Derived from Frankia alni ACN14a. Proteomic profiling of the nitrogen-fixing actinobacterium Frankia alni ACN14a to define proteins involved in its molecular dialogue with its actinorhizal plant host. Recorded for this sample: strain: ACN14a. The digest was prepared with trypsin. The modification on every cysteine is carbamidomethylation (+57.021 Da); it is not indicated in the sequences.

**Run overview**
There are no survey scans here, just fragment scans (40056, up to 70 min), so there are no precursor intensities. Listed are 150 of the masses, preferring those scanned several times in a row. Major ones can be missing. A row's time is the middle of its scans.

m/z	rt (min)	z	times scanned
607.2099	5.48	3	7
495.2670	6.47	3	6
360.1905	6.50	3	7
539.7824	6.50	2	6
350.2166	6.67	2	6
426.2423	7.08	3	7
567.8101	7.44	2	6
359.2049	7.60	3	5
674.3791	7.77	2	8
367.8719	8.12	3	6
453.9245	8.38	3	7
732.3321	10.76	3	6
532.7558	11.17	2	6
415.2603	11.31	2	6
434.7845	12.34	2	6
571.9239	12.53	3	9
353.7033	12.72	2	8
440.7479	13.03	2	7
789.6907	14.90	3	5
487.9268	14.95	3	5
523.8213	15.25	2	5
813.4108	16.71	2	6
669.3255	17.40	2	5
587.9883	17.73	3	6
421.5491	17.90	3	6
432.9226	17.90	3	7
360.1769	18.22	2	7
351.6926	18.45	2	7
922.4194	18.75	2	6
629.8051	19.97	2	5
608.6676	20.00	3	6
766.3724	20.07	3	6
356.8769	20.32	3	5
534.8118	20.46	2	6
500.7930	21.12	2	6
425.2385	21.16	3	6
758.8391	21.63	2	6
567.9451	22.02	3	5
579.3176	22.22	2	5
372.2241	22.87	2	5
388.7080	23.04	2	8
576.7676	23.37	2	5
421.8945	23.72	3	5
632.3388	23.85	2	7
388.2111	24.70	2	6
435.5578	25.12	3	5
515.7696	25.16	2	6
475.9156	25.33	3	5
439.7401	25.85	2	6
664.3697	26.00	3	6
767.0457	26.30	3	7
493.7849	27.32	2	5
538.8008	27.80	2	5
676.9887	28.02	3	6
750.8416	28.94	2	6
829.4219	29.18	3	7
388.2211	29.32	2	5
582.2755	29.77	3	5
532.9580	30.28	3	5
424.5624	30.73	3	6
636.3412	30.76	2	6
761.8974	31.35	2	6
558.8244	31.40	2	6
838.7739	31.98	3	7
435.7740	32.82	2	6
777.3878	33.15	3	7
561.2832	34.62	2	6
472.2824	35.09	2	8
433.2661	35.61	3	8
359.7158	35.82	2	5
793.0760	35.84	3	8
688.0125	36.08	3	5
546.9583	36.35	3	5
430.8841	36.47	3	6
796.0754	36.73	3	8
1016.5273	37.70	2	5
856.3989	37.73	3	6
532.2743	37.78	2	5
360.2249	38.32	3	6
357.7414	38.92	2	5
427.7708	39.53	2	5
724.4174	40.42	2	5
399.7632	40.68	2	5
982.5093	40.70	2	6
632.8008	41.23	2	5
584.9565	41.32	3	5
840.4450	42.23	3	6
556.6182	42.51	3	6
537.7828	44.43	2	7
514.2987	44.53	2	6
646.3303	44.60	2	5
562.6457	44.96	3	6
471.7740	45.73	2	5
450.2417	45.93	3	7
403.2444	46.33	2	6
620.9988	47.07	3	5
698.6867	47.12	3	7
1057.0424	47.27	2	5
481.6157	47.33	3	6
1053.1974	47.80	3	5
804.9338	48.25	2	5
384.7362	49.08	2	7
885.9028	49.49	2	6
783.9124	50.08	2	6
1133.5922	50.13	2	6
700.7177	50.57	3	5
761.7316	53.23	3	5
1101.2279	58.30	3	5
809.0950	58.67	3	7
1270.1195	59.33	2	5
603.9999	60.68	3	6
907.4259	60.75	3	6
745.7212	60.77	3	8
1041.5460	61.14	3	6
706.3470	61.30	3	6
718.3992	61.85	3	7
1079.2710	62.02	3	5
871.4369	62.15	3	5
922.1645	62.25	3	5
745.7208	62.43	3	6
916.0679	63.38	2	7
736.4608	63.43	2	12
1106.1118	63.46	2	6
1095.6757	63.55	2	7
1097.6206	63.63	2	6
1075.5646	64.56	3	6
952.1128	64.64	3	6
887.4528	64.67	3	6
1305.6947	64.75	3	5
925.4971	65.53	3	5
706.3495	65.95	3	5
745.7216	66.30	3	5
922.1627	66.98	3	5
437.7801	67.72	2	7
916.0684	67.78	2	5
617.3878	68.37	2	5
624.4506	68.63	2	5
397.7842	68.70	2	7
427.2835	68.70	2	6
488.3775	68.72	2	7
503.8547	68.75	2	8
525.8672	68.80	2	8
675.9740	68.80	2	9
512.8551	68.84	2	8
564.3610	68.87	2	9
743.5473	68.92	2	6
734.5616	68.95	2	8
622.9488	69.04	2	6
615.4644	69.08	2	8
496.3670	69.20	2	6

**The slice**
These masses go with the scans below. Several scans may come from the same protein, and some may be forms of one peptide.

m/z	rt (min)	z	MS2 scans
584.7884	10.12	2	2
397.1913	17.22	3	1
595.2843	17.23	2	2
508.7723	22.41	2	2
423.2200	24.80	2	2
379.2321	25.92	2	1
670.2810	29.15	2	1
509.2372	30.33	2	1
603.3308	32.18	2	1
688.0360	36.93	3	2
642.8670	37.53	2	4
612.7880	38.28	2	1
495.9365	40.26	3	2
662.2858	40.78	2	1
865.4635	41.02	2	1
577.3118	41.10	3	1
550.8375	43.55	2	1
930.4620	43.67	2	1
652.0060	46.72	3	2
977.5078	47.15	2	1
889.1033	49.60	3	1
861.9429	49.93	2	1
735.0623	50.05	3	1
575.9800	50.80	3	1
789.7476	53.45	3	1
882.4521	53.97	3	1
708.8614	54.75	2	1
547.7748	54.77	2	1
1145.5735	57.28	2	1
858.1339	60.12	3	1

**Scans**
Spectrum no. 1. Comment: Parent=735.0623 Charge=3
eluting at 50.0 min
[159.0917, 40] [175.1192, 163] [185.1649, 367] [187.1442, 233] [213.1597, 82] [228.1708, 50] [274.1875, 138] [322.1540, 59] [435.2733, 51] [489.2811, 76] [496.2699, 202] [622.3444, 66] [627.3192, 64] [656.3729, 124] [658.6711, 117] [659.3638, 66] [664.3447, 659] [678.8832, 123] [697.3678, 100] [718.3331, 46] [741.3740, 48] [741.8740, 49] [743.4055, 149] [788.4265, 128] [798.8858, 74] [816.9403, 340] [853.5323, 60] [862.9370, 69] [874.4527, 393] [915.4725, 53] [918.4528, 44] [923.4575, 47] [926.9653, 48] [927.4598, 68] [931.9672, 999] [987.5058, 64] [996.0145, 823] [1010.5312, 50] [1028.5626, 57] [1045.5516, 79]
Annotated peaks: 175.1192 = y1 +R, 489.2811 = y5, 788.4265 = y8 +EAV, 622.3444 = y12^2, 678.8832 = y13^2 +I, 743.4055 = y14^2 +E, 816.9403 = y15^2 +F, 874.4527 = y16^2 +D, 931.9672 = y17^2 +D, 996.0145 = y18^2 +K, 664.3447 = y18^3, 1045.5516 = y19^2 +V, 697.3678 = y19^3, 213.1597 = b2 +LV, 923.4575 = y17-17^2, 987.5058 = y18-17^2, 185.1649 = a2, 228.1708 = VK internal
Proposed sequence: LVKDDFEIARLDEAVAATAR
Confidence in the match: confident
From: Xaa-Pro aminopeptidase (pepP, Q0RDZ5)

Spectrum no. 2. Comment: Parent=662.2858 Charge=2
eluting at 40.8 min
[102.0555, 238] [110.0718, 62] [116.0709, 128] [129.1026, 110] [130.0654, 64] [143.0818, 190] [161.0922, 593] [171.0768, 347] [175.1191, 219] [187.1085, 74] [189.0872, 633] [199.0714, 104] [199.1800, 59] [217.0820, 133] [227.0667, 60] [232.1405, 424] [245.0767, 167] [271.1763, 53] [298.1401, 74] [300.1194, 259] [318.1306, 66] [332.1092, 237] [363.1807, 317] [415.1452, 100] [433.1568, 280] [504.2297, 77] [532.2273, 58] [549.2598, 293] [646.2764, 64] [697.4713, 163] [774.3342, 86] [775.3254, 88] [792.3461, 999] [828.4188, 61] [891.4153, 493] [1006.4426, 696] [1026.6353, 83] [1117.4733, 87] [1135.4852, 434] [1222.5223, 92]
Annotated peaks: 175.1191 = y1 +R, 232.1405 = y2 +G, 363.1807 = y3 +M, 549.2598 = y4 +W, 792.3461 = y6 +EN, 891.4153 = y7 +V, 1006.4426 = y8 +D, 1135.4852 = y9 +E, 1222.5223 = y10 +S, 189.0872 = b2 +TS, 318.1306 = b3 +E, 433.1568 = b4 +D, 532.2273 = b5 +V, 646.2764 = y5-17, 774.3342 = y6-18, 1117.4733 = y9-18, 171.0768 = b2-18, 300.1194 = b3-18, 415.1452 = b4-18, 161.0922 = a2, 504.2297 = a5, 199.0714 = SE-18 internal, 217.0820 = SE internal, 227.0667 = ED-18 internal, 245.0767 = ED internal, 332.1092 = SED internal, 102.0555 = imm(E)
Proposed sequence: TSEDVENWMGR
Confidence in the match: confident
From: Xaa-Pro aminopeptidase (pepP, Q0RDZ5)

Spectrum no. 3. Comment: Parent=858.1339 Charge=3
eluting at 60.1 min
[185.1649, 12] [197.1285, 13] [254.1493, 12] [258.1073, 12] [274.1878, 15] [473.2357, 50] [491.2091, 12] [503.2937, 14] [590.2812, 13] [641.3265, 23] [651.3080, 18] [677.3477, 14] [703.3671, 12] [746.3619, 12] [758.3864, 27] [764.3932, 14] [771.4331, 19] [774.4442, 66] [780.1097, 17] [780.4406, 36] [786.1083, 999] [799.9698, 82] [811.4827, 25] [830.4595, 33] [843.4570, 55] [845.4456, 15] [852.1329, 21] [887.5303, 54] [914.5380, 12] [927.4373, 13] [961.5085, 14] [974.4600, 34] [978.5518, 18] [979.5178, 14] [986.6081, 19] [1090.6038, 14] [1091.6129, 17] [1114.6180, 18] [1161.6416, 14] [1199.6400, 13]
Annotated peaks: no assignments
Proposed sequence: unassigned

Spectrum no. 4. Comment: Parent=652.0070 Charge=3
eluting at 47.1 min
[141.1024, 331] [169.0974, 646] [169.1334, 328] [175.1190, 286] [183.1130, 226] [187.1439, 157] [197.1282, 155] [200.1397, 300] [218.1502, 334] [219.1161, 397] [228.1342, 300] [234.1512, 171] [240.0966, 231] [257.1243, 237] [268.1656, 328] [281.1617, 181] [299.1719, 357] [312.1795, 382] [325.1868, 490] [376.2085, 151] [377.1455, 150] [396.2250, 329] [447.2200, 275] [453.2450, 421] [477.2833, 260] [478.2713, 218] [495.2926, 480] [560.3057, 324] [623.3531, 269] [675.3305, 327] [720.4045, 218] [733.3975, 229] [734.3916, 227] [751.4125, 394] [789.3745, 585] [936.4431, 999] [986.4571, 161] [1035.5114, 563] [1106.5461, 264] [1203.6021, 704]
Annotated peaks: 218.1502 = y2 +AK, 447.2200 = y4 +ND, 560.3057 = y5 +L, 675.3305 = y6 +D, 789.3745 = y7 +N, 936.4431 = y8 +F, 1035.5114 = y9 +V, 1106.5461 = y10 +A, 1203.6021 = y11 +P, 228.1342 = b2 +QV, 299.1719 = b3 +A, 396.2250 = b4 +P, 495.2926 = b5 +V, 623.3531 = b6 +Q, 751.4125 = b7 +Q, 281.1617 = b3-18, 477.2833 = b5-18, 478.2713 = b5-17, 733.3975 = b7-18, 200.1397 = a2, 141.1024 = AP-28 internal, 169.0974 = AP internal, 169.1334 = PV-28 internal, 197.1282 = PV internal, 257.1243 = QQ internal, 268.1656 = VAP internal, 325.1868 = PVQ internal, 377.1455 = FND internal, 453.2450 = PVQQ internal
Proposed sequence: QVAPVQQPAVFNDLNDAK
Confidence in the match: confident
From: ABC transporter substrate-binding protein (FRAAL2382, Q0RN61)

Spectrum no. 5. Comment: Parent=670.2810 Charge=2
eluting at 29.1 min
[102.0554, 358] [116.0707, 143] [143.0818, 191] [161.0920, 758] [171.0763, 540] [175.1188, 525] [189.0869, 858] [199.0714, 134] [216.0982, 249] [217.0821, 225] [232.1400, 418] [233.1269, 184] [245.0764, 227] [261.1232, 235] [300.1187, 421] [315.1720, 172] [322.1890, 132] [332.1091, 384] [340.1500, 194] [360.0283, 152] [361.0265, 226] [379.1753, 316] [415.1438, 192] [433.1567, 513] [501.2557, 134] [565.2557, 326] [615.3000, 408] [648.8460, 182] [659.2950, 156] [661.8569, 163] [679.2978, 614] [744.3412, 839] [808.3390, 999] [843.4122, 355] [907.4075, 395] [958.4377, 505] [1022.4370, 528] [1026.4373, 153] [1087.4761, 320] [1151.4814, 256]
Against scan 2, this peptide measures about 15.99 Da heavier. Recurring here: that scan's b2, b4, y1 and y2. Moved by the same mass: scan 2's y3 to 379.1753, y4 to 565.2557, y6 to 808.3390, y7 to 907.4075, y8 to 1022.4370.
Annotated peaks: 175.1188 = y1 +R, 232.1400 = y2 +G, 379.1753 = y3 +M[+15.9949], 565.2557 = y4 +W, 679.2978 = y5 +N, 340.1500 = y5^2, 808.3390 = y6 +E, 907.4075 = y7 +V, 1022.4370 = y8 +D, 1151.4814 = y9 +E, 189.0869 = b2 +TS, 433.1567 = b4 +ED, 501.2557 = y4-64, 615.3000 = y5-64, 744.3412 = y6-64, 843.4122 = y7-64, 958.4377 = y8-64, 1087.4761 = y9-64, 171.0763 = b2-18, 300.1187 = b3-18, 415.1438 = b4-18, 161.0920 = a2, 199.0714 = SE-18 internal, 217.0821 = SE internal, 245.0764 = ED internal, 332.1091 = SED internal, 102.0554 = imm(E)
Proposed sequence: TSEDVENWM[+15.9949]GR
Confidence in the match: confident
From: Xaa-Pro aminopeptidase (pepP, Q0RDZ5)

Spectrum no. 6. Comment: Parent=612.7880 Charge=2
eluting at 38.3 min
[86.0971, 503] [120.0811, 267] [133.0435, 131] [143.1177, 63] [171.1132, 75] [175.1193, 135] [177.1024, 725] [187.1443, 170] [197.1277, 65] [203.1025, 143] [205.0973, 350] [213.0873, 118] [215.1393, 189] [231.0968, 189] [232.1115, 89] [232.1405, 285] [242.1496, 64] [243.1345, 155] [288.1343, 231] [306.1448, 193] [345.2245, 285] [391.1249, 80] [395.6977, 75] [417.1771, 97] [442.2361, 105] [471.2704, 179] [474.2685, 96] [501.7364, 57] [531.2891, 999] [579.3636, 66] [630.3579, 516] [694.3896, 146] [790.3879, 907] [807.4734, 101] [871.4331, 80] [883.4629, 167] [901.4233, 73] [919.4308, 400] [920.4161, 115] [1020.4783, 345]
Annotated peaks: 175.1193 = y1 +R, 232.1405 = y2 +G, 345.2245 = y3 +I, 474.2685 = y4 +E, 531.2891 = y5 +G, 630.3579 = y6 +V, 790.3879 = y7 +C, 395.6977 = y7^2, 919.4308 = y8 +E, 1020.4783 = y9 +T, 205.0973 = b2 +GF, 306.1448 = b3 +T, 901.4233 = y8-18, 501.7364 = y9-18^2, 288.1343 = b3-18, 417.1771 = b4-18, 177.1024 = a2, 143.1177 = IG-28 internal, 171.1132 = IG internal, 203.1025 = TE-28 internal, 213.0873 = TE-18 internal, 215.1393 = EI-28 internal, 231.0968 = TE internal, 243.1345 = EI internal, 86.0971 = imm(L/I), 120.0811 = imm(F), 133.0435 = imm(C(cam))
Proposed sequence: GFTECVGEIGR
Confidence in the match: confident
From: Xaa-Pro aminopeptidase (pepP, Q0RDZ5)

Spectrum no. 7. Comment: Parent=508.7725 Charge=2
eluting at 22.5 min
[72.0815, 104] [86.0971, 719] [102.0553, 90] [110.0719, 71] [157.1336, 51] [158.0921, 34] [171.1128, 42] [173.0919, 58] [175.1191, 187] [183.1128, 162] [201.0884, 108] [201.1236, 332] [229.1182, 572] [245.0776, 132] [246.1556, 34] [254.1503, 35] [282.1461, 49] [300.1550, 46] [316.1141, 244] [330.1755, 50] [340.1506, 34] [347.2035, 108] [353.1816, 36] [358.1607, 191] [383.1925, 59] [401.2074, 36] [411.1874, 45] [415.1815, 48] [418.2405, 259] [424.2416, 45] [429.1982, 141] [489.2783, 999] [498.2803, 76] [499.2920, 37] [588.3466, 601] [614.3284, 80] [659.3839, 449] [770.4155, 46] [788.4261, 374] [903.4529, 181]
Relative to scan 1, this peptide measures about 1186.63 Da lighter. Recurring here: scan 1's y1, y5 and y8.
Annotated peaks: 175.1191 = y1 +R, 246.1556 = y2 +A, 347.2035 = y3 +T, 418.2405 = y4 +A, 489.2783 = y5 +A, 588.3466 = y6 +V, 659.3839 = y7 +A, 788.4261 = y8 +E, 903.4529 = y9 +D, 229.1182 = b2 +LD, 358.1607 = b3 +E, 429.1982 = b4 +A, 158.0921 = y1-17, 330.1755 = y3-17, 770.4155 = y8-18, 340.1506 = b3-18, 411.1874 = b4-18, 201.1236 = a2, 171.1128 = AV internal, 173.0919 = AT internal, 201.0884 = EA internal, 245.0776 = DE internal, 282.1461 = EAV-18 internal, 300.1550 = EAV internal, 316.1141 = DEA internal, 415.1815 = DEAV internal, 72.0815 = imm(V), 86.0971 = imm(L/I), 102.0553 = imm(E)
Proposed sequence: LDEAVAATAR
Confidence in the match: confident
From: Xaa-Pro aminopeptidase (pepP, Q0RDZ5)

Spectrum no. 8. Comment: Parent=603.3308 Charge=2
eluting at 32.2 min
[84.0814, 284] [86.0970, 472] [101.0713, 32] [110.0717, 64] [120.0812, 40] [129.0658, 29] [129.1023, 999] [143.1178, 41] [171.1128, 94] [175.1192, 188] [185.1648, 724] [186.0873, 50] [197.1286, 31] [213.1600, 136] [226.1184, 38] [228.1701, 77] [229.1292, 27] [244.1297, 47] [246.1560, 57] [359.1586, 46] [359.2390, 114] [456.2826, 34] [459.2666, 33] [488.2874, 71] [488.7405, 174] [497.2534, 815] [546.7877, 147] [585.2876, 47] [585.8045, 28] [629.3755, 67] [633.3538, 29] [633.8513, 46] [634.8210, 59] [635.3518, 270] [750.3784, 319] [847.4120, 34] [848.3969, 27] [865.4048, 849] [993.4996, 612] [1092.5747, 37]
Against scan 1, this peptide measures about 997.52 Da lighter. Recurring here: scan 1's b2 and y1. Moved by the same mass, divided by the ion's charge: scan 1's y18^2 to 497.2534 (y8^2 here), y19^2 to 546.7877 (y9^2 here).
Annotated peaks: 175.1192 = y1 +R, 246.1560 = y2 +A, 359.2390 = y3 +I, 488.2874 = y4 +E, 635.3518 = y5 +F, 750.3784 = y6 +D, 865.4048 = y7 +D, 993.4996 = y8 +K, 497.2534 = y8^2, 1092.5747 = y9 +V, 546.7877 = y9^2, 213.1600 = b2 +LV, 456.2826 = b4 +KD, 847.4120 = b7 +DFE, 229.1292 = y2-17, 488.7405 = y8-17^2, 185.1648 = a2, 228.1701 = VK internal, 244.1297 = KD internal, 359.1586 = KDD internal, 84.0814 = imm(K-17), 86.0970 = imm(L/I), 120.0812 = imm(F)
Proposed sequence: LVKDDFEIAR
Confidence in the match: confident
From: Xaa-Pro aminopeptidase (pepP, Q0RDZ5)

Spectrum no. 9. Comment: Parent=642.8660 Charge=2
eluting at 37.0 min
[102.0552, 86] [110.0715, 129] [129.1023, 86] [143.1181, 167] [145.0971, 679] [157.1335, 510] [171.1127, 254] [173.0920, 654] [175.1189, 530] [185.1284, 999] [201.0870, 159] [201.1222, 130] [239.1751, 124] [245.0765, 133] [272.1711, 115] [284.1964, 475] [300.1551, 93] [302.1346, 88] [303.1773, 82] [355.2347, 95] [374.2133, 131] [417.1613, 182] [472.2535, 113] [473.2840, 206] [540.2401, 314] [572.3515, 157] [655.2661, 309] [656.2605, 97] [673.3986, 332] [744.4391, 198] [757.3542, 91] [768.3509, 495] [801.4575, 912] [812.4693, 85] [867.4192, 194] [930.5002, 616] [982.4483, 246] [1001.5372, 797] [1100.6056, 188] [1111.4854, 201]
Annotated peaks: 175.1189 = y1 +R, 303.1773 = y3 +GA, 374.2133 = y4 +A, 473.2840 = y5 +V, 572.3515 = y6 +V, 673.3986 = y7 +T, 744.4391 = y8 +A, 801.4575 = y9 +G, 930.5002 = y10 +E, 1001.5372 = y11 +A, 1100.6056 = y12 +V, 185.1284 = b2 +AL, 284.1964 = b3 +V, 355.2347 = b4 +A, 157.1335 = a2, 143.1181 = VA-28 internal, 145.0971 = AT-28 internal, 171.1127 = VA internal, 173.0920 = AT internal, 201.0870 = AE internal, 201.1222 = TV internal, 300.1551 = VAE internal, 102.0552 = imm(E)
Proposed sequence: ALVAEGATVVAGAR
Confidence in the match: confident
From: 3-oxoacyl-[acyl-carrier-protein] reductase (fabG, Q0RS00)

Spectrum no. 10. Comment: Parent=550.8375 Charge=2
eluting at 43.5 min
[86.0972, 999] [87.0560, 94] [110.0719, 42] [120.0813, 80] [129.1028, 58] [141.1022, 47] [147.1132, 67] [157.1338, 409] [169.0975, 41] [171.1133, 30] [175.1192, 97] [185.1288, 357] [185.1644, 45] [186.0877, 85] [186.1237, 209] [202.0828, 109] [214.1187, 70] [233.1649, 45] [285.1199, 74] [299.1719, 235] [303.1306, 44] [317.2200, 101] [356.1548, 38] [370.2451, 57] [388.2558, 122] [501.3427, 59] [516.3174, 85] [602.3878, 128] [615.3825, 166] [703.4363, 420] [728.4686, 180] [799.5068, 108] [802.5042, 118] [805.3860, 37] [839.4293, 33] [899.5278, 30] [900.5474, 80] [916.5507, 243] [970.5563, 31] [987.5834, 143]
Annotated peaks: 147.1132 = y1 +K, 317.2200 = y3 +GL, 388.2558 = y4 +A, 501.3427 = y5 +L, 602.3878 = y6 +T, 703.4363 = y7 +T, 802.5042 = y8 +V, 916.5507 = y9 +N, 987.5834 = y10 +A, 185.1288 = b2 +IA, 299.1719 = b3 +N, 129.1028 = y1-18, 370.2451 = y4-18, 899.5278 = y9-17, 970.5563 = y10-17, 157.1338 = a2, 171.1133 = GL internal, 186.0877 = AN internal, 186.1237 = NV-28 internal, 214.1187 = NV internal, 86.0972 = imm(L/I), 87.0560 = imm(N)
Proposed sequence: IANVTTLAGLK
Confidence in the match: confident
From: ABC transporter substrate-binding protein (FRAAL2382, Q0RN61)
Probably mixed in: SNTALVEVLR (2+, m/z 551.32): 175.1192 = y1, 202.0828 = b2, 303.1306 = b3, 516.3174 = y4, 615.3825 = y5, 728.4686 = y6, 799.5068 = y7, 900.5474 = y8

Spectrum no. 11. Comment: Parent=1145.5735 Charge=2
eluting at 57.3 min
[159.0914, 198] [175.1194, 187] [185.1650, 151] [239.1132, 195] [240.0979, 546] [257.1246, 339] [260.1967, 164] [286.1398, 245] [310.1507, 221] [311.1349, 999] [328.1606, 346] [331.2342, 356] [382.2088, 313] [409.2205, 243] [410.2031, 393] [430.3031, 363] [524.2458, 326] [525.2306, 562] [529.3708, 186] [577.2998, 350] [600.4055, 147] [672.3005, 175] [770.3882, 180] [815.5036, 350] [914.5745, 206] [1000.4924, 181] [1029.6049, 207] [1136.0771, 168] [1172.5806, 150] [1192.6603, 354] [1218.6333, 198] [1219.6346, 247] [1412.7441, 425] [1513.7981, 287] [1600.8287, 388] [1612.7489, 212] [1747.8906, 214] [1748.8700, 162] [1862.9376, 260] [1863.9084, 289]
Annotated peaks: 260.1967 = y2 +LK, 331.2342 = y3 +A, 430.3031 = y4 +V, 529.3708 = y5 +V, 600.4055 = y6 +A, 815.5036 = y8 +SQ, 914.5745 = y9 +V, 1029.6049 = y10 +D, 1192.6603 = y11 +Y, 1412.7441 = y13 +GY, 1513.7981 = y14 +T, 1600.8287 = y15 +S, 1747.8906 = y16 +F, 1862.9376 = y17 +D, 257.1246 = b2 +QQ, 328.1606 = b3 +A, 239.1132 = b2-18, 240.0979 = b2-17, 310.1507 = b3-18, 311.1349 = b3-17, 409.2205 = b4-18, 410.2031 = b4-17, 524.2458 = b5-18, 525.2306 = b5-17, 672.3005 = b6-17, 1136.0771 = p-18^2, 286.1398 = AVD internal
Proposed sequence: QQAVDFSTGYYDVSQAVVALK picked at isotope +1
Confidence in the match: confident
From: ABC transporter substrate-binding protein (FRAAL2382, Q0RN61)

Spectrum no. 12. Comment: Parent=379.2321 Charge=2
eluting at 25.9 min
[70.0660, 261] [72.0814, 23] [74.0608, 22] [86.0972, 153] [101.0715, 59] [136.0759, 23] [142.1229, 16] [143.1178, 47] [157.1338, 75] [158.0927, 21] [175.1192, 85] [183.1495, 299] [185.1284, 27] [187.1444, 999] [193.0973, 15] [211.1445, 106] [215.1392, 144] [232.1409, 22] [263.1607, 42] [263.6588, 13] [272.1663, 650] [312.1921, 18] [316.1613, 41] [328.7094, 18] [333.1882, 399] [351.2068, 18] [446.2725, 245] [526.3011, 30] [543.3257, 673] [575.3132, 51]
Annotated peaks: 175.1192 = y1 +R, 232.1409 = y2 +G, 333.1882 = y3 +T, 446.2725 = y4 +I, 543.3257 = y5 +P, 272.1663 = y5^2, 328.7094 = y6^2 +L, 215.1392 = b2 +TL, 312.1921 = b3 +P, 158.0927 = y1-17, 316.1613 = y3-17, 526.3011 = y5-17, 263.1607 = y5-18^2, 74.0608 = a1, 187.1444 = a2, 183.1495 = LP-28 internal, 211.1445 = LP internal, 70.0660 = imm(P), 86.0972 = imm(L/I)
Proposed sequence: TLPITGR
Confidence in the match: confident
From: Xaa-Pro aminopeptidase (pepP, Q0RDZ5)

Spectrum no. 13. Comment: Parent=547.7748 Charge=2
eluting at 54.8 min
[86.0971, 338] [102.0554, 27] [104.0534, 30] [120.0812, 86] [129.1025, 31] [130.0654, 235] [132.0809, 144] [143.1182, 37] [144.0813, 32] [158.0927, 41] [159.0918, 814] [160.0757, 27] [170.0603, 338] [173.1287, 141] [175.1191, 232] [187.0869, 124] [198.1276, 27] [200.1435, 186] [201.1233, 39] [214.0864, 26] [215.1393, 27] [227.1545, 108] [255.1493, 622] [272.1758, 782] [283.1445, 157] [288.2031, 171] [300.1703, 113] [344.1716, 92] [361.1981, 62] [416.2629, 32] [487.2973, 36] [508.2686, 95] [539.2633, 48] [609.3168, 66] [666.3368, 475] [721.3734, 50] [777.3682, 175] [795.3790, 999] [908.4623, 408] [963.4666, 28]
Annotated peaks: 175.1191 = y1 +R, 361.1981 = y2 +W, 508.2686 = y3 +F, 609.3168 = y4 +T, 666.3368 = y5 +G, 795.3790 = y6 +E, 908.4623 = y7 +L, 300.1703 = b2 +WL, 158.0927 = y1-17, 344.1716 = y2-17, 777.3682 = y6-18, 272.1758 = a2, 539.2633 = p-17^2, 86.0971 = imm(L/I), 102.0554 = imm(E), 120.0812 = imm(F), 159.0918 = imm(W)
Proposed sequence: WLEGTFWR
Confidence in the match: confident
From: Xaa-Pro aminopeptidase (pepP, Q0RDZ5)

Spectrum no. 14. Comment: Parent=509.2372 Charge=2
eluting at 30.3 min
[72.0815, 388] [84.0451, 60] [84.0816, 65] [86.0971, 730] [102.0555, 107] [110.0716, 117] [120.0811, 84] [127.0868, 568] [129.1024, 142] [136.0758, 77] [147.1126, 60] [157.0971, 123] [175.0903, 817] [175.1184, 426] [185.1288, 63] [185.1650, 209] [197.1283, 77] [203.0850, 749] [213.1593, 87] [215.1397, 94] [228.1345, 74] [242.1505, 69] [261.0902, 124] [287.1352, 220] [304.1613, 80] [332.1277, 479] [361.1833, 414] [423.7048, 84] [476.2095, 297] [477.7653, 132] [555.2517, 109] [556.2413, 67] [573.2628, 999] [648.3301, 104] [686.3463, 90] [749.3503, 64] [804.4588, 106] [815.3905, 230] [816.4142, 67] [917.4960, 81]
Annotated peaks: 175.1184 = y1 +R, 304.1613 = y2 +E, 361.1833 = y3 +G, 476.2095 = y4 +N[+0.9840], 573.2628 = y5 +P, 287.1352 = y5^2, 686.3463 = y6 +L, 815.3905 = y7 +E, 203.0850 = b2 +AM, 332.1277 = b3 +E, 555.2517 = y5-18, 556.2413 = y5-17, 175.0903 = a2, 261.0902 = ME internal, 84.0451 = imm(E-18), 86.0971 = imm(L/I), 102.0555 = imm(E)
Proposed sequence: AMELPN[+0.9840]GER
Confidence in the match: confident
From: Xaa-Pro aminopeptidase (pepP, Q0RDZ5)

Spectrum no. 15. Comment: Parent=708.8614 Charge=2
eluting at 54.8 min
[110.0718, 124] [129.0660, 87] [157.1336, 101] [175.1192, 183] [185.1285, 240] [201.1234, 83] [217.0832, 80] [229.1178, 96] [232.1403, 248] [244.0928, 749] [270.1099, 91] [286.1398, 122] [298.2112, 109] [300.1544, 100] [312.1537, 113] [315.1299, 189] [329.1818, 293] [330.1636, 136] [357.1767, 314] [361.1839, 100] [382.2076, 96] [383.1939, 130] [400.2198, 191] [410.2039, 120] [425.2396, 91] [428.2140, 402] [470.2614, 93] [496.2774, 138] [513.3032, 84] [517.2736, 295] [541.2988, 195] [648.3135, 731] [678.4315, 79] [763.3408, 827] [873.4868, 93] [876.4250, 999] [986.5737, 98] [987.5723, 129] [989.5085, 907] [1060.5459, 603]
Annotated peaks: 175.1192 = y1 +R, 232.1403 = y2 +G, 361.1839 = y3 +E, 517.2736 = y5 +GV, 648.3135 = y6 +M, 763.3408 = y7 +D, 876.4250 = y8 +L, 989.5085 = y9 +L, 1060.5459 = y10 +A, 129.0660 = b2 +AG, 244.0928 = b3 +D, 357.1767 = b4 +L, 428.2140 = b5 +A, 541.2988 = b6 +L, 410.2039 = b5-18, 329.1818 = a4, 400.2198 = a5, 513.3032 = a6, 157.1336 = LA-28 internal, 185.1285 = LA internal, 201.1234 = DL-28 internal, 229.1178 = DL internal, 286.1398 = GDL internal, 298.2112 = LAL internal, 300.1544 = DLA internal
Proposed sequence: AGDLALLDMGVEGR
Confidence in the match: confident
From: Xaa-Pro aminopeptidase (pepP, Q0RDZ5)

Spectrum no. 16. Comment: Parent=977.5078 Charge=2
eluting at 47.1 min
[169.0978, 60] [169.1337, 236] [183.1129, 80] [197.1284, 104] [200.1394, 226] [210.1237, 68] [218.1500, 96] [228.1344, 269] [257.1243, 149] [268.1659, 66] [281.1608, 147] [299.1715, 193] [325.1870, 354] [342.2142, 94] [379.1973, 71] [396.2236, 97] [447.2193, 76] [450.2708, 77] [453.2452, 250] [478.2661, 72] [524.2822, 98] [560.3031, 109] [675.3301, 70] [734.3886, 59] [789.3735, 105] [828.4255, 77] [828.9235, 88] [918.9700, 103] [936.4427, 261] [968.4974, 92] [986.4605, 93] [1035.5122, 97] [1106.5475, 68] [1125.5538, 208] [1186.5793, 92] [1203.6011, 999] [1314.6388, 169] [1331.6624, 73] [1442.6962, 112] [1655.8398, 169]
The same neutral mass as scan 4, in a different charge state and at about the same time. Recurring here: that scan's y4, y5, y6, y7, y8, y9, y10 and y11.
Annotated peaks: 218.1500 = y2 +AK, 447.2193 = y4 +ND, 560.3031 = y5 +L, 675.3301 = y6 +D, 789.3735 = y7 +N, 936.4427 = y8 +F, 1035.5122 = y9 +V, 1106.5475 = y10 +A, 1203.6011 = y11 +P, 1331.6624 = y12 +Q, 1655.8398 = y15 +PVQ, 828.4255 = y15^2, 228.1344 = b2 +QV, 299.1715 = b3 +A, 396.2236 = b4 +P, 1186.5793 = y11-17, 1314.6388 = y12-17, 1442.6962 = y13-17, 210.1237 = b2-18, 281.1608 = b3-18, 379.1973 = b4-17, 478.2661 = b5-17, 734.3886 = b7-17, 200.1394 = a2, 968.4974 = p-18^2, 169.0978 = AP internal, 169.1337 = PV-28 internal, 197.1284 = PV internal, 257.1243 = QQ internal, 268.1659 = VAP internal, 325.1870 = PVQ internal, 453.2452 = PVQQ internal, 828.9235 = y15^2 isotope
Proposed sequence: QVAPVQQPAVFNDLNDAK
Confidence in the match: confident
From: ABC transporter substrate-binding protein (FRAAL2382, Q0RN61)

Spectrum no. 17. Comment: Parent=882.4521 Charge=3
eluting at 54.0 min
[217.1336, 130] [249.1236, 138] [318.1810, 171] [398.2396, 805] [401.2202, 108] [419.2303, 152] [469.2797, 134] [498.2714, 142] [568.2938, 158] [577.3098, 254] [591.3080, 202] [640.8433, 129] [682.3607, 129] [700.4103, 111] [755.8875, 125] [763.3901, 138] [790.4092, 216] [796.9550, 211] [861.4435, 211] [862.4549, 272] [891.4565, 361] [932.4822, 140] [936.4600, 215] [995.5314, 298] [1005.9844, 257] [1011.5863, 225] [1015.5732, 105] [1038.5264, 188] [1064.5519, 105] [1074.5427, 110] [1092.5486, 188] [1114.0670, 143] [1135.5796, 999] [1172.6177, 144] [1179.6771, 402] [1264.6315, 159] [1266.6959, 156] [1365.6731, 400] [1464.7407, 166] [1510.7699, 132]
Annotated peaks: 398.2396 = y4, 469.2797 = y5 +A, 790.4092 = y8 +SSF, 891.4565 = y9 +T, 1038.5264 = y10 +F, 1135.5796 = y11 +P, 568.2938 = y11^2, 1264.6315 = y12 +E, 1365.6731 = y13 +T, 1464.7407 = y14 +V, 1114.0670 = y20^2, 318.1810 = b3 +LGF, 419.2303 = b4 +T, 995.5314 = b9, 498.2714 = b9^2, 591.3080 = b10^2 +W, 640.8433 = b11^2 +V, 1510.7699 = b13 +TE, 755.8875 = b13^2, 401.2202 = b4-18, 682.3607 = b12-18^2, 249.1236 = FT internal, 577.3098 = PDKVH internal, 763.3901 = PDKVHW internal
Proposed sequence: LGFTPDKVHWVTEPFTSSFAPGPK
Confidence in the match: confident
From: ABC transporter substrate-binding protein (FRAAL2382, Q0RN61)

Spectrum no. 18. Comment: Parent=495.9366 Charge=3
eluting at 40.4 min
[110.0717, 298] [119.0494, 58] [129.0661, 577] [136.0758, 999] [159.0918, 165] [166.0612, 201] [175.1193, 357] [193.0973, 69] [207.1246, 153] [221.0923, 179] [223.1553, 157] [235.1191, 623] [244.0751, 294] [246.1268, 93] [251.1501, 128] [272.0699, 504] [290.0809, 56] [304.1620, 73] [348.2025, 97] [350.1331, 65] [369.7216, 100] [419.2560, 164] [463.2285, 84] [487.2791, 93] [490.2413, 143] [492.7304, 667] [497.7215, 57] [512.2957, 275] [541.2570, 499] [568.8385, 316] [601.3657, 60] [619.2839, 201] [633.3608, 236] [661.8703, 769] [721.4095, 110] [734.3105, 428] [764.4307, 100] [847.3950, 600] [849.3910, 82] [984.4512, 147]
Annotated peaks: 175.1193 = y1 +R, 369.7216 = y7^2, 419.2560 = y8^2 +V, 512.2957 = y9^2 +W, 568.8385 = y10^2 +L, 633.3608 = y11^2 +E, 661.8703 = y12^2 +G, 221.0923 = b2 +YG, 350.1331 = b3 +E, 721.4095 = y7-17, 193.0973 = a2, 136.0758 = imm(Y), 159.0918 = imm(W)
Proposed sequence: YGELWVGPRPGVR
Confidence in the match: confident
From: Xaa-Pro aminopeptidase (pepP, Q0RDZ5)
Probably mixed in: ECLPHIDEWER (3+, m/z 495.23): 290.0809 = b2, 304.1620 = y2, 490.2413 = y3, 619.2839 = y4, 734.3105 = y5, 847.3950 = y6, 984.4512 = y7

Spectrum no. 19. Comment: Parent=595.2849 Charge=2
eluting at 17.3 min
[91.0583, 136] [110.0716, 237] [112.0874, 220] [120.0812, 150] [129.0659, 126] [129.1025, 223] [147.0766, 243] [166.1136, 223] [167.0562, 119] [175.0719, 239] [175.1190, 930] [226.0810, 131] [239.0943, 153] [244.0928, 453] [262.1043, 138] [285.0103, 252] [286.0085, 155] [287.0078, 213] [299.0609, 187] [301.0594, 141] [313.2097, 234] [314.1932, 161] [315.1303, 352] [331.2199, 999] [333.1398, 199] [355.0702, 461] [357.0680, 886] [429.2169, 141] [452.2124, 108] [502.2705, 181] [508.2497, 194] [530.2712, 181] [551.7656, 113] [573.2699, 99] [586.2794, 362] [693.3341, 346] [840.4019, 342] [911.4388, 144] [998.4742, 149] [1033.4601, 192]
Annotated peaks: 175.1190 = y1 +R, 331.2199 = y2 +R, 429.2169 = y6^2, 508.2497 = y8^2 +SA, 551.7656 = y9^2 +S, 175.0719 = b2 +SS, 262.1043 = b3 +S, 333.1398 = b4 +A, 313.2097 = y2-18, 314.1932 = y2-17, 530.2712 = y4-17, 693.3341 = y5-17, 840.4019 = y6-17, 911.4388 = y7-17, 998.4742 = y8-17, 244.0928 = b3-18, 315.1303 = b4-18, 147.0766 = a2, 586.2794 = p-18^2, 112.0874 = imm(R-17), 120.0812 = imm(F)
Proposed sequence: SSSAFYTDRR
Confidence in the match: confident
From: Xaa-Pro aminopeptidase (pepP, Q0RDZ5)

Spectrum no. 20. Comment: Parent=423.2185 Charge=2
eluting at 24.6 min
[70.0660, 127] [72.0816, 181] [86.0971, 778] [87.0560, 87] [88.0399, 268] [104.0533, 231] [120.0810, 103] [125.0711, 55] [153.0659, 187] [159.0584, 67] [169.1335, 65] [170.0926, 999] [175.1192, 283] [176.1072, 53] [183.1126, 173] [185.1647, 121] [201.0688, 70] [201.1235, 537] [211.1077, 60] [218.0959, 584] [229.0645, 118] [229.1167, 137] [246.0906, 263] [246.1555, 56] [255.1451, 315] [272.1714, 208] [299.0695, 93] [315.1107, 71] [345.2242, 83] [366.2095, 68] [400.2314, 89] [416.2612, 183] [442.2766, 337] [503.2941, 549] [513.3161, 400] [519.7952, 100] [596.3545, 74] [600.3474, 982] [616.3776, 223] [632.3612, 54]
Annotated peaks: 175.1192 = y1 +R, 272.1714 = y2 +P, 442.2766 = y4 +GL, 513.3161 = y5 +A, 600.3474 = y6 +S, 246.0906 = b2 +NM, 255.1451 = y2-17, 229.0645 = b2-17, 315.1107 = b3-18, 87.0560 = a1, 218.0959 = a2, 70.0660 = imm(P), 86.0971 = imm(L/I), 104.0533 = imm(M)
Proposed sequence: NMSAGLPR
Confidence in the match: confident
From: Xaa-Pro aminopeptidase (pepP, Q0RDZ5)

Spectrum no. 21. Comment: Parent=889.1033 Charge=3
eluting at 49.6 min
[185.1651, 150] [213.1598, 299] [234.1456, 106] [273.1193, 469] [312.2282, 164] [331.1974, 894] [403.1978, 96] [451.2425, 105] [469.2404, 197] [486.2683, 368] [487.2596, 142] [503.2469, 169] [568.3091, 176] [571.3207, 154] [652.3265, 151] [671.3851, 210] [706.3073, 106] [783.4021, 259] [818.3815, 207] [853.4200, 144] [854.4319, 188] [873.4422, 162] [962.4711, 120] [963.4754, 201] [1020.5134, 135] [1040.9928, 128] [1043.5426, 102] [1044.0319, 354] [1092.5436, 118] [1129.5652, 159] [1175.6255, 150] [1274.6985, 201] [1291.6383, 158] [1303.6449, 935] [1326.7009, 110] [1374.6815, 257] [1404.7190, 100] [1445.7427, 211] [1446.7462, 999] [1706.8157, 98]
Annotated peaks: 486.2683 = y5, 671.3851 = y7 +GK, 1020.5134 = y10 +FSD, 1303.6449 = y12 +PW, 652.3265 = y12^2, 1374.6815 = y13 +A, 853.4200 = y16^2 +PAY, 273.1193 = b3 +SGQ, 469.2404 = b5-18, 568.3091 = b6-18, 403.1978 = PAYA internal
Proposed sequence: SGQLTVATDSPAYAPWFSDGKPANGK
Confidence in the match: fairly confident
From: ABC transporter substrate-binding protein (FRAAL2382, Q0RN61)

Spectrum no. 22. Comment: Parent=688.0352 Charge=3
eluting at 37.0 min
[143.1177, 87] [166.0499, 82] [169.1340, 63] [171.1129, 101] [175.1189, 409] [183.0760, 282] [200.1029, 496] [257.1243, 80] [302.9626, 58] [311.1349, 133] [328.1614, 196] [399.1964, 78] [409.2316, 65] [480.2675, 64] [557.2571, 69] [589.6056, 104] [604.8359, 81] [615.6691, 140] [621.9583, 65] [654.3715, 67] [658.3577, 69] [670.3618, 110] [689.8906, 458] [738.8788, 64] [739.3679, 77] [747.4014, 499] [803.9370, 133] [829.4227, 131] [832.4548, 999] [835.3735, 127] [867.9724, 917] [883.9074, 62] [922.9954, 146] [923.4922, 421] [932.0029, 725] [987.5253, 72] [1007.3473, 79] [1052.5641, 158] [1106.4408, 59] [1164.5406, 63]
Annotated peaks: 175.1189 = y1 +R, 409.2316 = y3 +PH, 480.2675 = y4 +A, 1052.5641 = y10, 604.8359 = y11^2 +R, 654.3715 = y12^2 +V, 689.8906 = y13^2 +A, 747.4014 = y14^2 +D, 803.9370 = y15^2 +I, 832.4548 = y16^2 +G, 867.9724 = y17^2 +A, 932.0029 = y18^2 +Q, 200.1029 = b2 +AQ, 328.1614 = b3 +Q, 399.1964 = b4 +A, 922.9954 = y18-18^2, 923.4922 = y18-17^2, 987.5253 = y19-17^2, 183.0760 = b2-17, 311.1349 = b3-17, 143.1177 = GI-28 internal, 171.1129 = GI internal, 257.1243 = QQ internal
Proposed sequence: AQQAGIDAVRPGASFLAPHR
Confidence in the match: confident
From: Xaa-Pro aminopeptidase (pepP, Q0RDZ5)

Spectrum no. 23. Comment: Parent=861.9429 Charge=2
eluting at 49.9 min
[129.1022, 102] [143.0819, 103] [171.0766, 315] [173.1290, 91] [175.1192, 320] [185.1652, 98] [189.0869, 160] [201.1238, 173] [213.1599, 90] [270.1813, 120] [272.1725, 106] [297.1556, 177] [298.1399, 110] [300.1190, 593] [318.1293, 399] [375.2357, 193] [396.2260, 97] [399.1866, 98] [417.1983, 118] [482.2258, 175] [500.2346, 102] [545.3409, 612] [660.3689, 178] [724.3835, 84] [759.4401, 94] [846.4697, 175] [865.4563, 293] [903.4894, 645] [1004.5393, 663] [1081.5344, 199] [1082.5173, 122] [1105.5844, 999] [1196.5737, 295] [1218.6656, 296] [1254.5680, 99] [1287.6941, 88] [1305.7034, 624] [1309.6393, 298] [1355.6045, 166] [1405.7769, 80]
Annotated peaks: 175.1192 = y1 +R, 272.1725 = y2 +P, 865.4563 = y7, 1081.5344 = y9 +SE, 1196.5737 = y10 +D, 1309.6393 = y11 +L, 143.0819 = b2 +AA, 297.1556 = b4-18, 396.2260 = b5-18
Proposed sequence: AAATVLDSEPLYGYPR
Confidence in the match: fairly confident
From: Hydrolase (FRAAL5012, Q0RFT9)
Probably mixed in: STEVSLTTGSVDGLSIR (2+, m/z 861.45): 189.0869 = b2, 318.1293 = b3, 375.2357 = y3, 417.1983 = b4, 545.3409 = y5, 660.3689 = y6, 759.4401 = y7, 846.4697 = y8, 903.4894 = y9, 1004.5393 = y10, 1105.5844 = y11, 1218.6656 = y12, 1305.7034 = y13

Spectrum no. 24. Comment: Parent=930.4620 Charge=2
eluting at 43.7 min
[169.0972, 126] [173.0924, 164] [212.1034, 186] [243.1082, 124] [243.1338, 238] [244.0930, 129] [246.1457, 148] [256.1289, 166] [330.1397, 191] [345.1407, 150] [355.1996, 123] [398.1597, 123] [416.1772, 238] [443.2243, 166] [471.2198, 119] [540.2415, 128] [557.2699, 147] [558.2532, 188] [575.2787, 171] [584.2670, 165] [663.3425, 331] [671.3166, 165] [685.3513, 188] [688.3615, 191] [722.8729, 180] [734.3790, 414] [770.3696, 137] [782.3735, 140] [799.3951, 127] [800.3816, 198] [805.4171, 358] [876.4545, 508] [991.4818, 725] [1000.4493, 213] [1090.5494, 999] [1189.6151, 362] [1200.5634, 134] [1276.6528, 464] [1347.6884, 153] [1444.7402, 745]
Annotated peaks: 663.3425 = y7, 734.3790 = y8 +A, 805.4171 = y9 +A, 876.4545 = y10 +A, 991.4818 = y11 +D, 1090.5494 = y12 +V, 1189.6151 = y13 +V, 1276.6528 = y14 +S, 1347.6884 = y15 +A, 1444.7402 = y16 +P, 722.8729 = y16^2, 173.0924 = b2 +AT, 416.1772 = b5 +GAD, 584.2670 = b7 +PA, 770.3696 = b9 +SV, 212.1034 = b3-18, 169.0972 = PA internal, 244.0930 = GAD internal, 256.1289 = PAS internal, 345.1407 = TGAD internal, 355.1996 = PASV internal
Proposed sequence: ATGADPASVVDAAAGSSVTGR
Confidence in the match: confident
From: 3-oxoacyl-[acyl-carrier-protein] reductase (fabG, Q0RS00)

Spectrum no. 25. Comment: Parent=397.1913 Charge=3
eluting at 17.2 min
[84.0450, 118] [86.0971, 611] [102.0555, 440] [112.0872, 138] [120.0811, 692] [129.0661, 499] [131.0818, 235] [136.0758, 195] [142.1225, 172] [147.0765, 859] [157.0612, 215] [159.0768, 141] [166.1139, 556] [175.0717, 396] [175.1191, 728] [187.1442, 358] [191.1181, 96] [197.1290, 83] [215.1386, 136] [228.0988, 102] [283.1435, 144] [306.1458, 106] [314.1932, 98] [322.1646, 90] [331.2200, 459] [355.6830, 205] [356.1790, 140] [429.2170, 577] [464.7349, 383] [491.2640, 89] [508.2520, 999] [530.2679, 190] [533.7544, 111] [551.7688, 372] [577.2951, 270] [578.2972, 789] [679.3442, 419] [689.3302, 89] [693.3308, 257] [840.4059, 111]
Same neutral mass as scan 19, in a different charge state and at about the same time. Shared peaks include that scan's b2, y1, y2, y6^2, y8^2 and y9^2.
Annotated peaks: 175.1191 = y1 +R, 331.2200 = y2 +R, 166.1139 = y2^2, 355.6830 = y5^2 +YTD, 429.2170 = y6^2 +F, 464.7349 = y7^2 +A, 508.2520 = y8^2 +S, 551.7688 = y9^2 +S, 175.0717 = b2 +SS, 314.1932 = y2-17, 530.2679 = y4-17, 693.3308 = y5-17, 840.4059 = y6-17, 157.0612 = b2-18, 147.0765 = a2, 131.0818 = SA-28 internal, 159.0768 = SA internal, 306.1458 = SAF internal, 112.0872 = imm(R-17), 120.0811 = imm(F), 136.0758 = imm(Y)
Proposed sequence: SSSAFYTDRR
Confidence in the match: confident
From: Xaa-Pro aminopeptidase (pepP, Q0RDZ5)

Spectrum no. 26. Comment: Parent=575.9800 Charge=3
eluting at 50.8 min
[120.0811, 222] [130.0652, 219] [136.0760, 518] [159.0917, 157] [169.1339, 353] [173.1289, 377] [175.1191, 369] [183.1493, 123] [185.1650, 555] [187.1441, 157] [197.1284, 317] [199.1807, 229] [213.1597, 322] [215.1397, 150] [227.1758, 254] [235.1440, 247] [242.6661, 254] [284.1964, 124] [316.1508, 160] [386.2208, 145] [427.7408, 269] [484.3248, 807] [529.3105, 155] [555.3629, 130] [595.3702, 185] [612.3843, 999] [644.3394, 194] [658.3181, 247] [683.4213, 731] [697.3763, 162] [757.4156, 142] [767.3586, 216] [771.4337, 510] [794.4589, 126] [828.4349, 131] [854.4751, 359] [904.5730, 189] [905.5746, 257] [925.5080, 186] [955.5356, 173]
Annotated peaks: 175.1191 = y1 +R, 484.3248 = y4 +PVL, 242.6661 = y4^2, 555.3629 = y5 +A, 612.3843 = y6 +G, 683.4213 = y7 +A, 955.5356 = y10 +GSQ, 215.1397 = b2 +IT, 658.3181 = b5 +EQW, 828.4349 = b7 +LG, 794.4589 = y8-17, 197.1284 = b2-18, 187.1441 = a2, 185.1650 = VL-28 internal, 213.1597 = VL internal, 159.0917 = imm(W)
Proposed sequence: ITEQWLGSQAGAPVLR
Confidence in the match: confident
From: ABC transporter substrate-binding protein (FRAAL2382, Q0RN61)

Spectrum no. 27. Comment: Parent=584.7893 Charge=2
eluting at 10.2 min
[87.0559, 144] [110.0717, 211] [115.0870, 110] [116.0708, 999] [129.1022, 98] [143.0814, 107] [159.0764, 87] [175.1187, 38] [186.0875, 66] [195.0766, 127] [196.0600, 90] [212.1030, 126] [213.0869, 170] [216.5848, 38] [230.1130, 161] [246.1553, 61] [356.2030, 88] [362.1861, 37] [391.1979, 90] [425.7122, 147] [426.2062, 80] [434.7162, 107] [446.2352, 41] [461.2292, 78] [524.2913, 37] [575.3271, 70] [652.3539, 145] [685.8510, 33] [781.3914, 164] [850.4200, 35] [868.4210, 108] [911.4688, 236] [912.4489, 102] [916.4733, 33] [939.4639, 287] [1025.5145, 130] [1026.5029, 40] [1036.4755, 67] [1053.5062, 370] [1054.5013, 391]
Annotated peaks: 116.0708 = y1 +P, 230.1130 = y2 +N, 1026.5029 = y10, 143.0814 = b2 +AA, 356.2030 = b4 +GR, 524.2913 = b6 +PA, 652.3539 = b7 +Q, 781.3914 = b8 +E, 391.1979 = b8^2, 868.4210 = b9 +S, 434.7162 = b9^2, 939.4639 = b10 +A, 1053.5062 = b11 +N, 212.1030 = y2-18, 213.0869 = y2-17, 850.4200 = b9-18, 425.7122 = b9-18^2, 426.2062 = b9-17^2, 461.2292 = b10-18^2, 1036.4755 = b11-17, 115.0870 = a2, 911.4688 = a10, 1025.5145 = a11, 159.0764 = SA internal, 186.0875 = AN internal, 87.0559 = imm(N), 1054.5013 = b11 isotope
Proposed sequence: AAGRPAQESANP
Confidence in the match: confident
From: Integral membrane protein (FRAAL1607, Q0RQB4)

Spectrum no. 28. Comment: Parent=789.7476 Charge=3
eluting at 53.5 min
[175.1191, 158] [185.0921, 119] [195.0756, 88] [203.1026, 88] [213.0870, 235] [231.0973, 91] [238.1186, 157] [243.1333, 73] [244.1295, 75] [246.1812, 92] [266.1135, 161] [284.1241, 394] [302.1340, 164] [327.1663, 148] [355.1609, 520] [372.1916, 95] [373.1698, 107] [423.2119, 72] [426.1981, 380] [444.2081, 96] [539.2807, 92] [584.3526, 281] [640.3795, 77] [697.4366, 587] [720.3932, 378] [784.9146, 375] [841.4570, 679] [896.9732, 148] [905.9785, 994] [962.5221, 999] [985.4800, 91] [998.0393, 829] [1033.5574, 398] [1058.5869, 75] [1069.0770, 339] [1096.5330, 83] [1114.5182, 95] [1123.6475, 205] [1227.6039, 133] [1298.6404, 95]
Annotated peaks: 175.1191 = y1 +R, 584.3526 = y6, 697.4366 = y7 +L, 1123.6475 = y11, 640.3795 = y12^2 +R, 720.3932 = y13^2 +C, 784.9146 = y14^2 +E, 841.4570 = y15^2 +I, 905.9785 = y16^2 +E, 962.5221 = y17^2 +L, 998.0393 = y18^2 +A, 1033.5574 = y19^2 +A, 1069.0770 = y20^2 +A, 231.0973 = b2 +ET, 302.1340 = b3 +A, 373.1698 = b4 +A, 444.2081 = b5 +A, 896.9732 = y16-18^2, 213.0870 = b2-18, 284.1241 = b3-18, 355.1609 = b4-18, 426.1981 = b5-18, 539.2807 = b6-18, 203.1026 = a2, 243.1333 = LE internal, 244.1295 = TAA internal
Proposed sequence: ETAAALEIECRPLTDLPGALAR
Confidence in the match: confident
From: Xaa-Pro aminopeptidase (pepP, Q0RDZ5)

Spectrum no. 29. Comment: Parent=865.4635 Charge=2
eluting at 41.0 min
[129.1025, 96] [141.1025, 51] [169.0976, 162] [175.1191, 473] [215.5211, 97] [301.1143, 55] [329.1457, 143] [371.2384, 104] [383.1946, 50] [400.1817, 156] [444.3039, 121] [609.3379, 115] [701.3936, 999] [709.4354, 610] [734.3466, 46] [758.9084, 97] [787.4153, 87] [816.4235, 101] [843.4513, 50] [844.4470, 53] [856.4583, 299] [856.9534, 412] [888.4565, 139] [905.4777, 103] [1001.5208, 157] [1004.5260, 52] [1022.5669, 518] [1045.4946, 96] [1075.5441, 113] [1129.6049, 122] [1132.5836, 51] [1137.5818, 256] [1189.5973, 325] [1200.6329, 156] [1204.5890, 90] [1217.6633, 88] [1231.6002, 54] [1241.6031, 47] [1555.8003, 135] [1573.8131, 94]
Annotated peaks: 175.1191 = y1 +R, 444.3039 = y3 +LR, 905.4777 = y8, 1217.6633 = y11 +AQL, 609.3379 = y11^2, 701.3936 = y13^2 +AL, 758.9084 = y14^2 +D, 329.1457 = b3 +VND, 400.1817 = b4 +A, 1555.8003 = b15, 787.4153 = y7-17, 888.4565 = y8-17, 1129.6049 = y10-17, 1200.6329 = y11-17, 856.4583 = p-18^2, 856.9534 = p-17^2, 301.1143 = NDA internal
Proposed sequence: VNDALAQLTSSGELRR
Confidence in the match: fairly confident
From: ABC transporter substrate-binding protein (FRAAL2382, Q0RN61)

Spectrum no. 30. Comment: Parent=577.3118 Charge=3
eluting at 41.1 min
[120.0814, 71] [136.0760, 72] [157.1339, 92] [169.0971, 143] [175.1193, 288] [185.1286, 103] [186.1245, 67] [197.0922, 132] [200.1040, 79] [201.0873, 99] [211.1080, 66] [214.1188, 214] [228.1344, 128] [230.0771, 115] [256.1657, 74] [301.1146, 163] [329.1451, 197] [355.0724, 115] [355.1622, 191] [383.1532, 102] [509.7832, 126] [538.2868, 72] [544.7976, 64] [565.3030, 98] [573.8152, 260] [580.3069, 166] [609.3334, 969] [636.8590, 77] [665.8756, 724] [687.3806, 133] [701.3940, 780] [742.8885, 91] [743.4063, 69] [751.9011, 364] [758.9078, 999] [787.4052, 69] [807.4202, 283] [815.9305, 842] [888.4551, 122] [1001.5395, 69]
The same neutral mass as scan 29, in a different charge state and at about the same time. The peaks in common include that scan's b3, y1, y11^2, y13^2 and y14^2.
Annotated peaks: 175.1193 = y1 +R, 509.7832 = y9^2, 573.8152 = y10^2 +Q, 609.3334 = y11^2 +A, 665.8756 = y12^2 +L, 701.3940 = y13^2 +A, 758.9078 = y14^2 +D, 815.9305 = y15^2 +N, 214.1188 = b2 +VN, 329.1451 = b3 +D, 787.4052 = y7-17, 888.4551 = y8-17, 1001.5395 = y9-17, 565.3030 = y10-17^2, 197.0922 = b2-17, 383.1532 = b4-17, 186.1245 = a2, 157.1339 = AL-28 internal, 185.1286 = AL internal, 200.1040 = AQ internal, 230.0771 = ND internal, 256.1657 = ALA internal, 301.1146 = NDA internal
Proposed sequence: VNDALAQLTSSGELRR
Confidence in the match: confident
From: ABC transporter substrate-binding protein (FRAAL2382, Q0RN61)

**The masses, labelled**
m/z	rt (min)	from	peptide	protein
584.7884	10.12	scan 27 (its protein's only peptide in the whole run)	AAGRPAQESANP	Integral membrane protein (Q0RQB4) (rests on one peptide)
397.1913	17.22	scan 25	SSSAFYTDRR	pepP
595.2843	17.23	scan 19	SSSAFYTDRR	pepP
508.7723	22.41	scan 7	LDEAVAATAR	pepP
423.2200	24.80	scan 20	NMSAGLPR	pepP
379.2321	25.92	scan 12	TLPITGR	pepP
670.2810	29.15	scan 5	TSEDVENWM[+15.9949]GR	pepP
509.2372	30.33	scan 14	AMELPN[+0.9840]GER	pepP
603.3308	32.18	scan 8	LVKDDFEIAR	pepP
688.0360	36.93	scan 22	AQQAGIDAVRPGASFLAPHR	pepP
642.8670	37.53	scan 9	ALVAEGATVVAGAR	fabG
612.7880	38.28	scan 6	GFTECVGEIGR	pepP
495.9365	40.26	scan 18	YGELWVGPRPGVR	pepP
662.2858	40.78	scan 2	TSEDVENWMGR	pepP
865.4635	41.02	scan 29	VNDALAQLTSSGELRR	ABC transporter substrate-binding protein (Q0RN61)
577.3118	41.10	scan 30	VNDALAQLTSSGELRR	ABC transporter substrate-binding protein (Q0RN61)
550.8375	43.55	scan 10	IANVTTLAGLK	ABC transporter substrate-binding protein (Q0RN61)
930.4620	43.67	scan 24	ATGADPASVVDAAAGSSVTGR	fabG
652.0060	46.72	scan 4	QVAPVQQPAVFNDLNDAK	ABC transporter substrate-binding protein (Q0RN61)
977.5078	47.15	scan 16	QVAPVQQPAVFNDLNDAK	ABC transporter substrate-binding protein (Q0RN61)
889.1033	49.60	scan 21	SGQLTVATDSPAYAPWFSDGKPANGK	ABC transporter substrate-binding protein (Q0RN61)
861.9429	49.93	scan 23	AAATVLDSEPLYGYPR	Hydrolase (Q0RFT9)
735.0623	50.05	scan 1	LVKDDFEIARLDEAVAATAR	pepP
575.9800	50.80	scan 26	ITEQWLGSQAGAPVLR	ABC transporter substrate-binding protein (Q0RN61)
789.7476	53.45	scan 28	ETAAALEIECRPLTDLPGALAR	pepP
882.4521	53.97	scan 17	LGFTPDKVHWVTEPFTSSFAPGPK	ABC transporter substrate-binding protein (Q0RN61)
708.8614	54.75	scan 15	AGDLALLDMGVEGR	pepP
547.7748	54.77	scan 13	WLEGTFWR	pepP
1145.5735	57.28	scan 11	QQAVDFSTGYYDVSQAVVALK picked at isotope +1	ABC transporter substrate-binding protein (Q0RN61)
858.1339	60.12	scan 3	unassigned	-

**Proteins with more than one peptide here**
- Scans 1, 2, 5, 6, 7, 8, 12, 13, 14, 15, 18, 19, 20, 22, 25 and 28: 14 peptides of Xaa-Pro aminopeptidase (pepP, Q0RDZ5). These scans cover residues 70-114, 159-206, 241-254, 264-270, 285-304 and 417-435 of its 439 residues.
- Scans 4, 10, 11, 16, 17, 21, 26, 29 and 30: 7 peptides of ABC transporter substrate-binding protein (FRAAL2382, Q0RN61). These scans cover residues 41-66, 80-103, 119-139, 143-153, 172-189 and 247-278 of its 278 residues.
- Scans 9 and 24: 2 peptides of 3-oxoacyl-[acyl-carrier-protein] reductase (fabG, Q0RS00). These scans cover residues 26-39 and 202-222 of its 259 residues.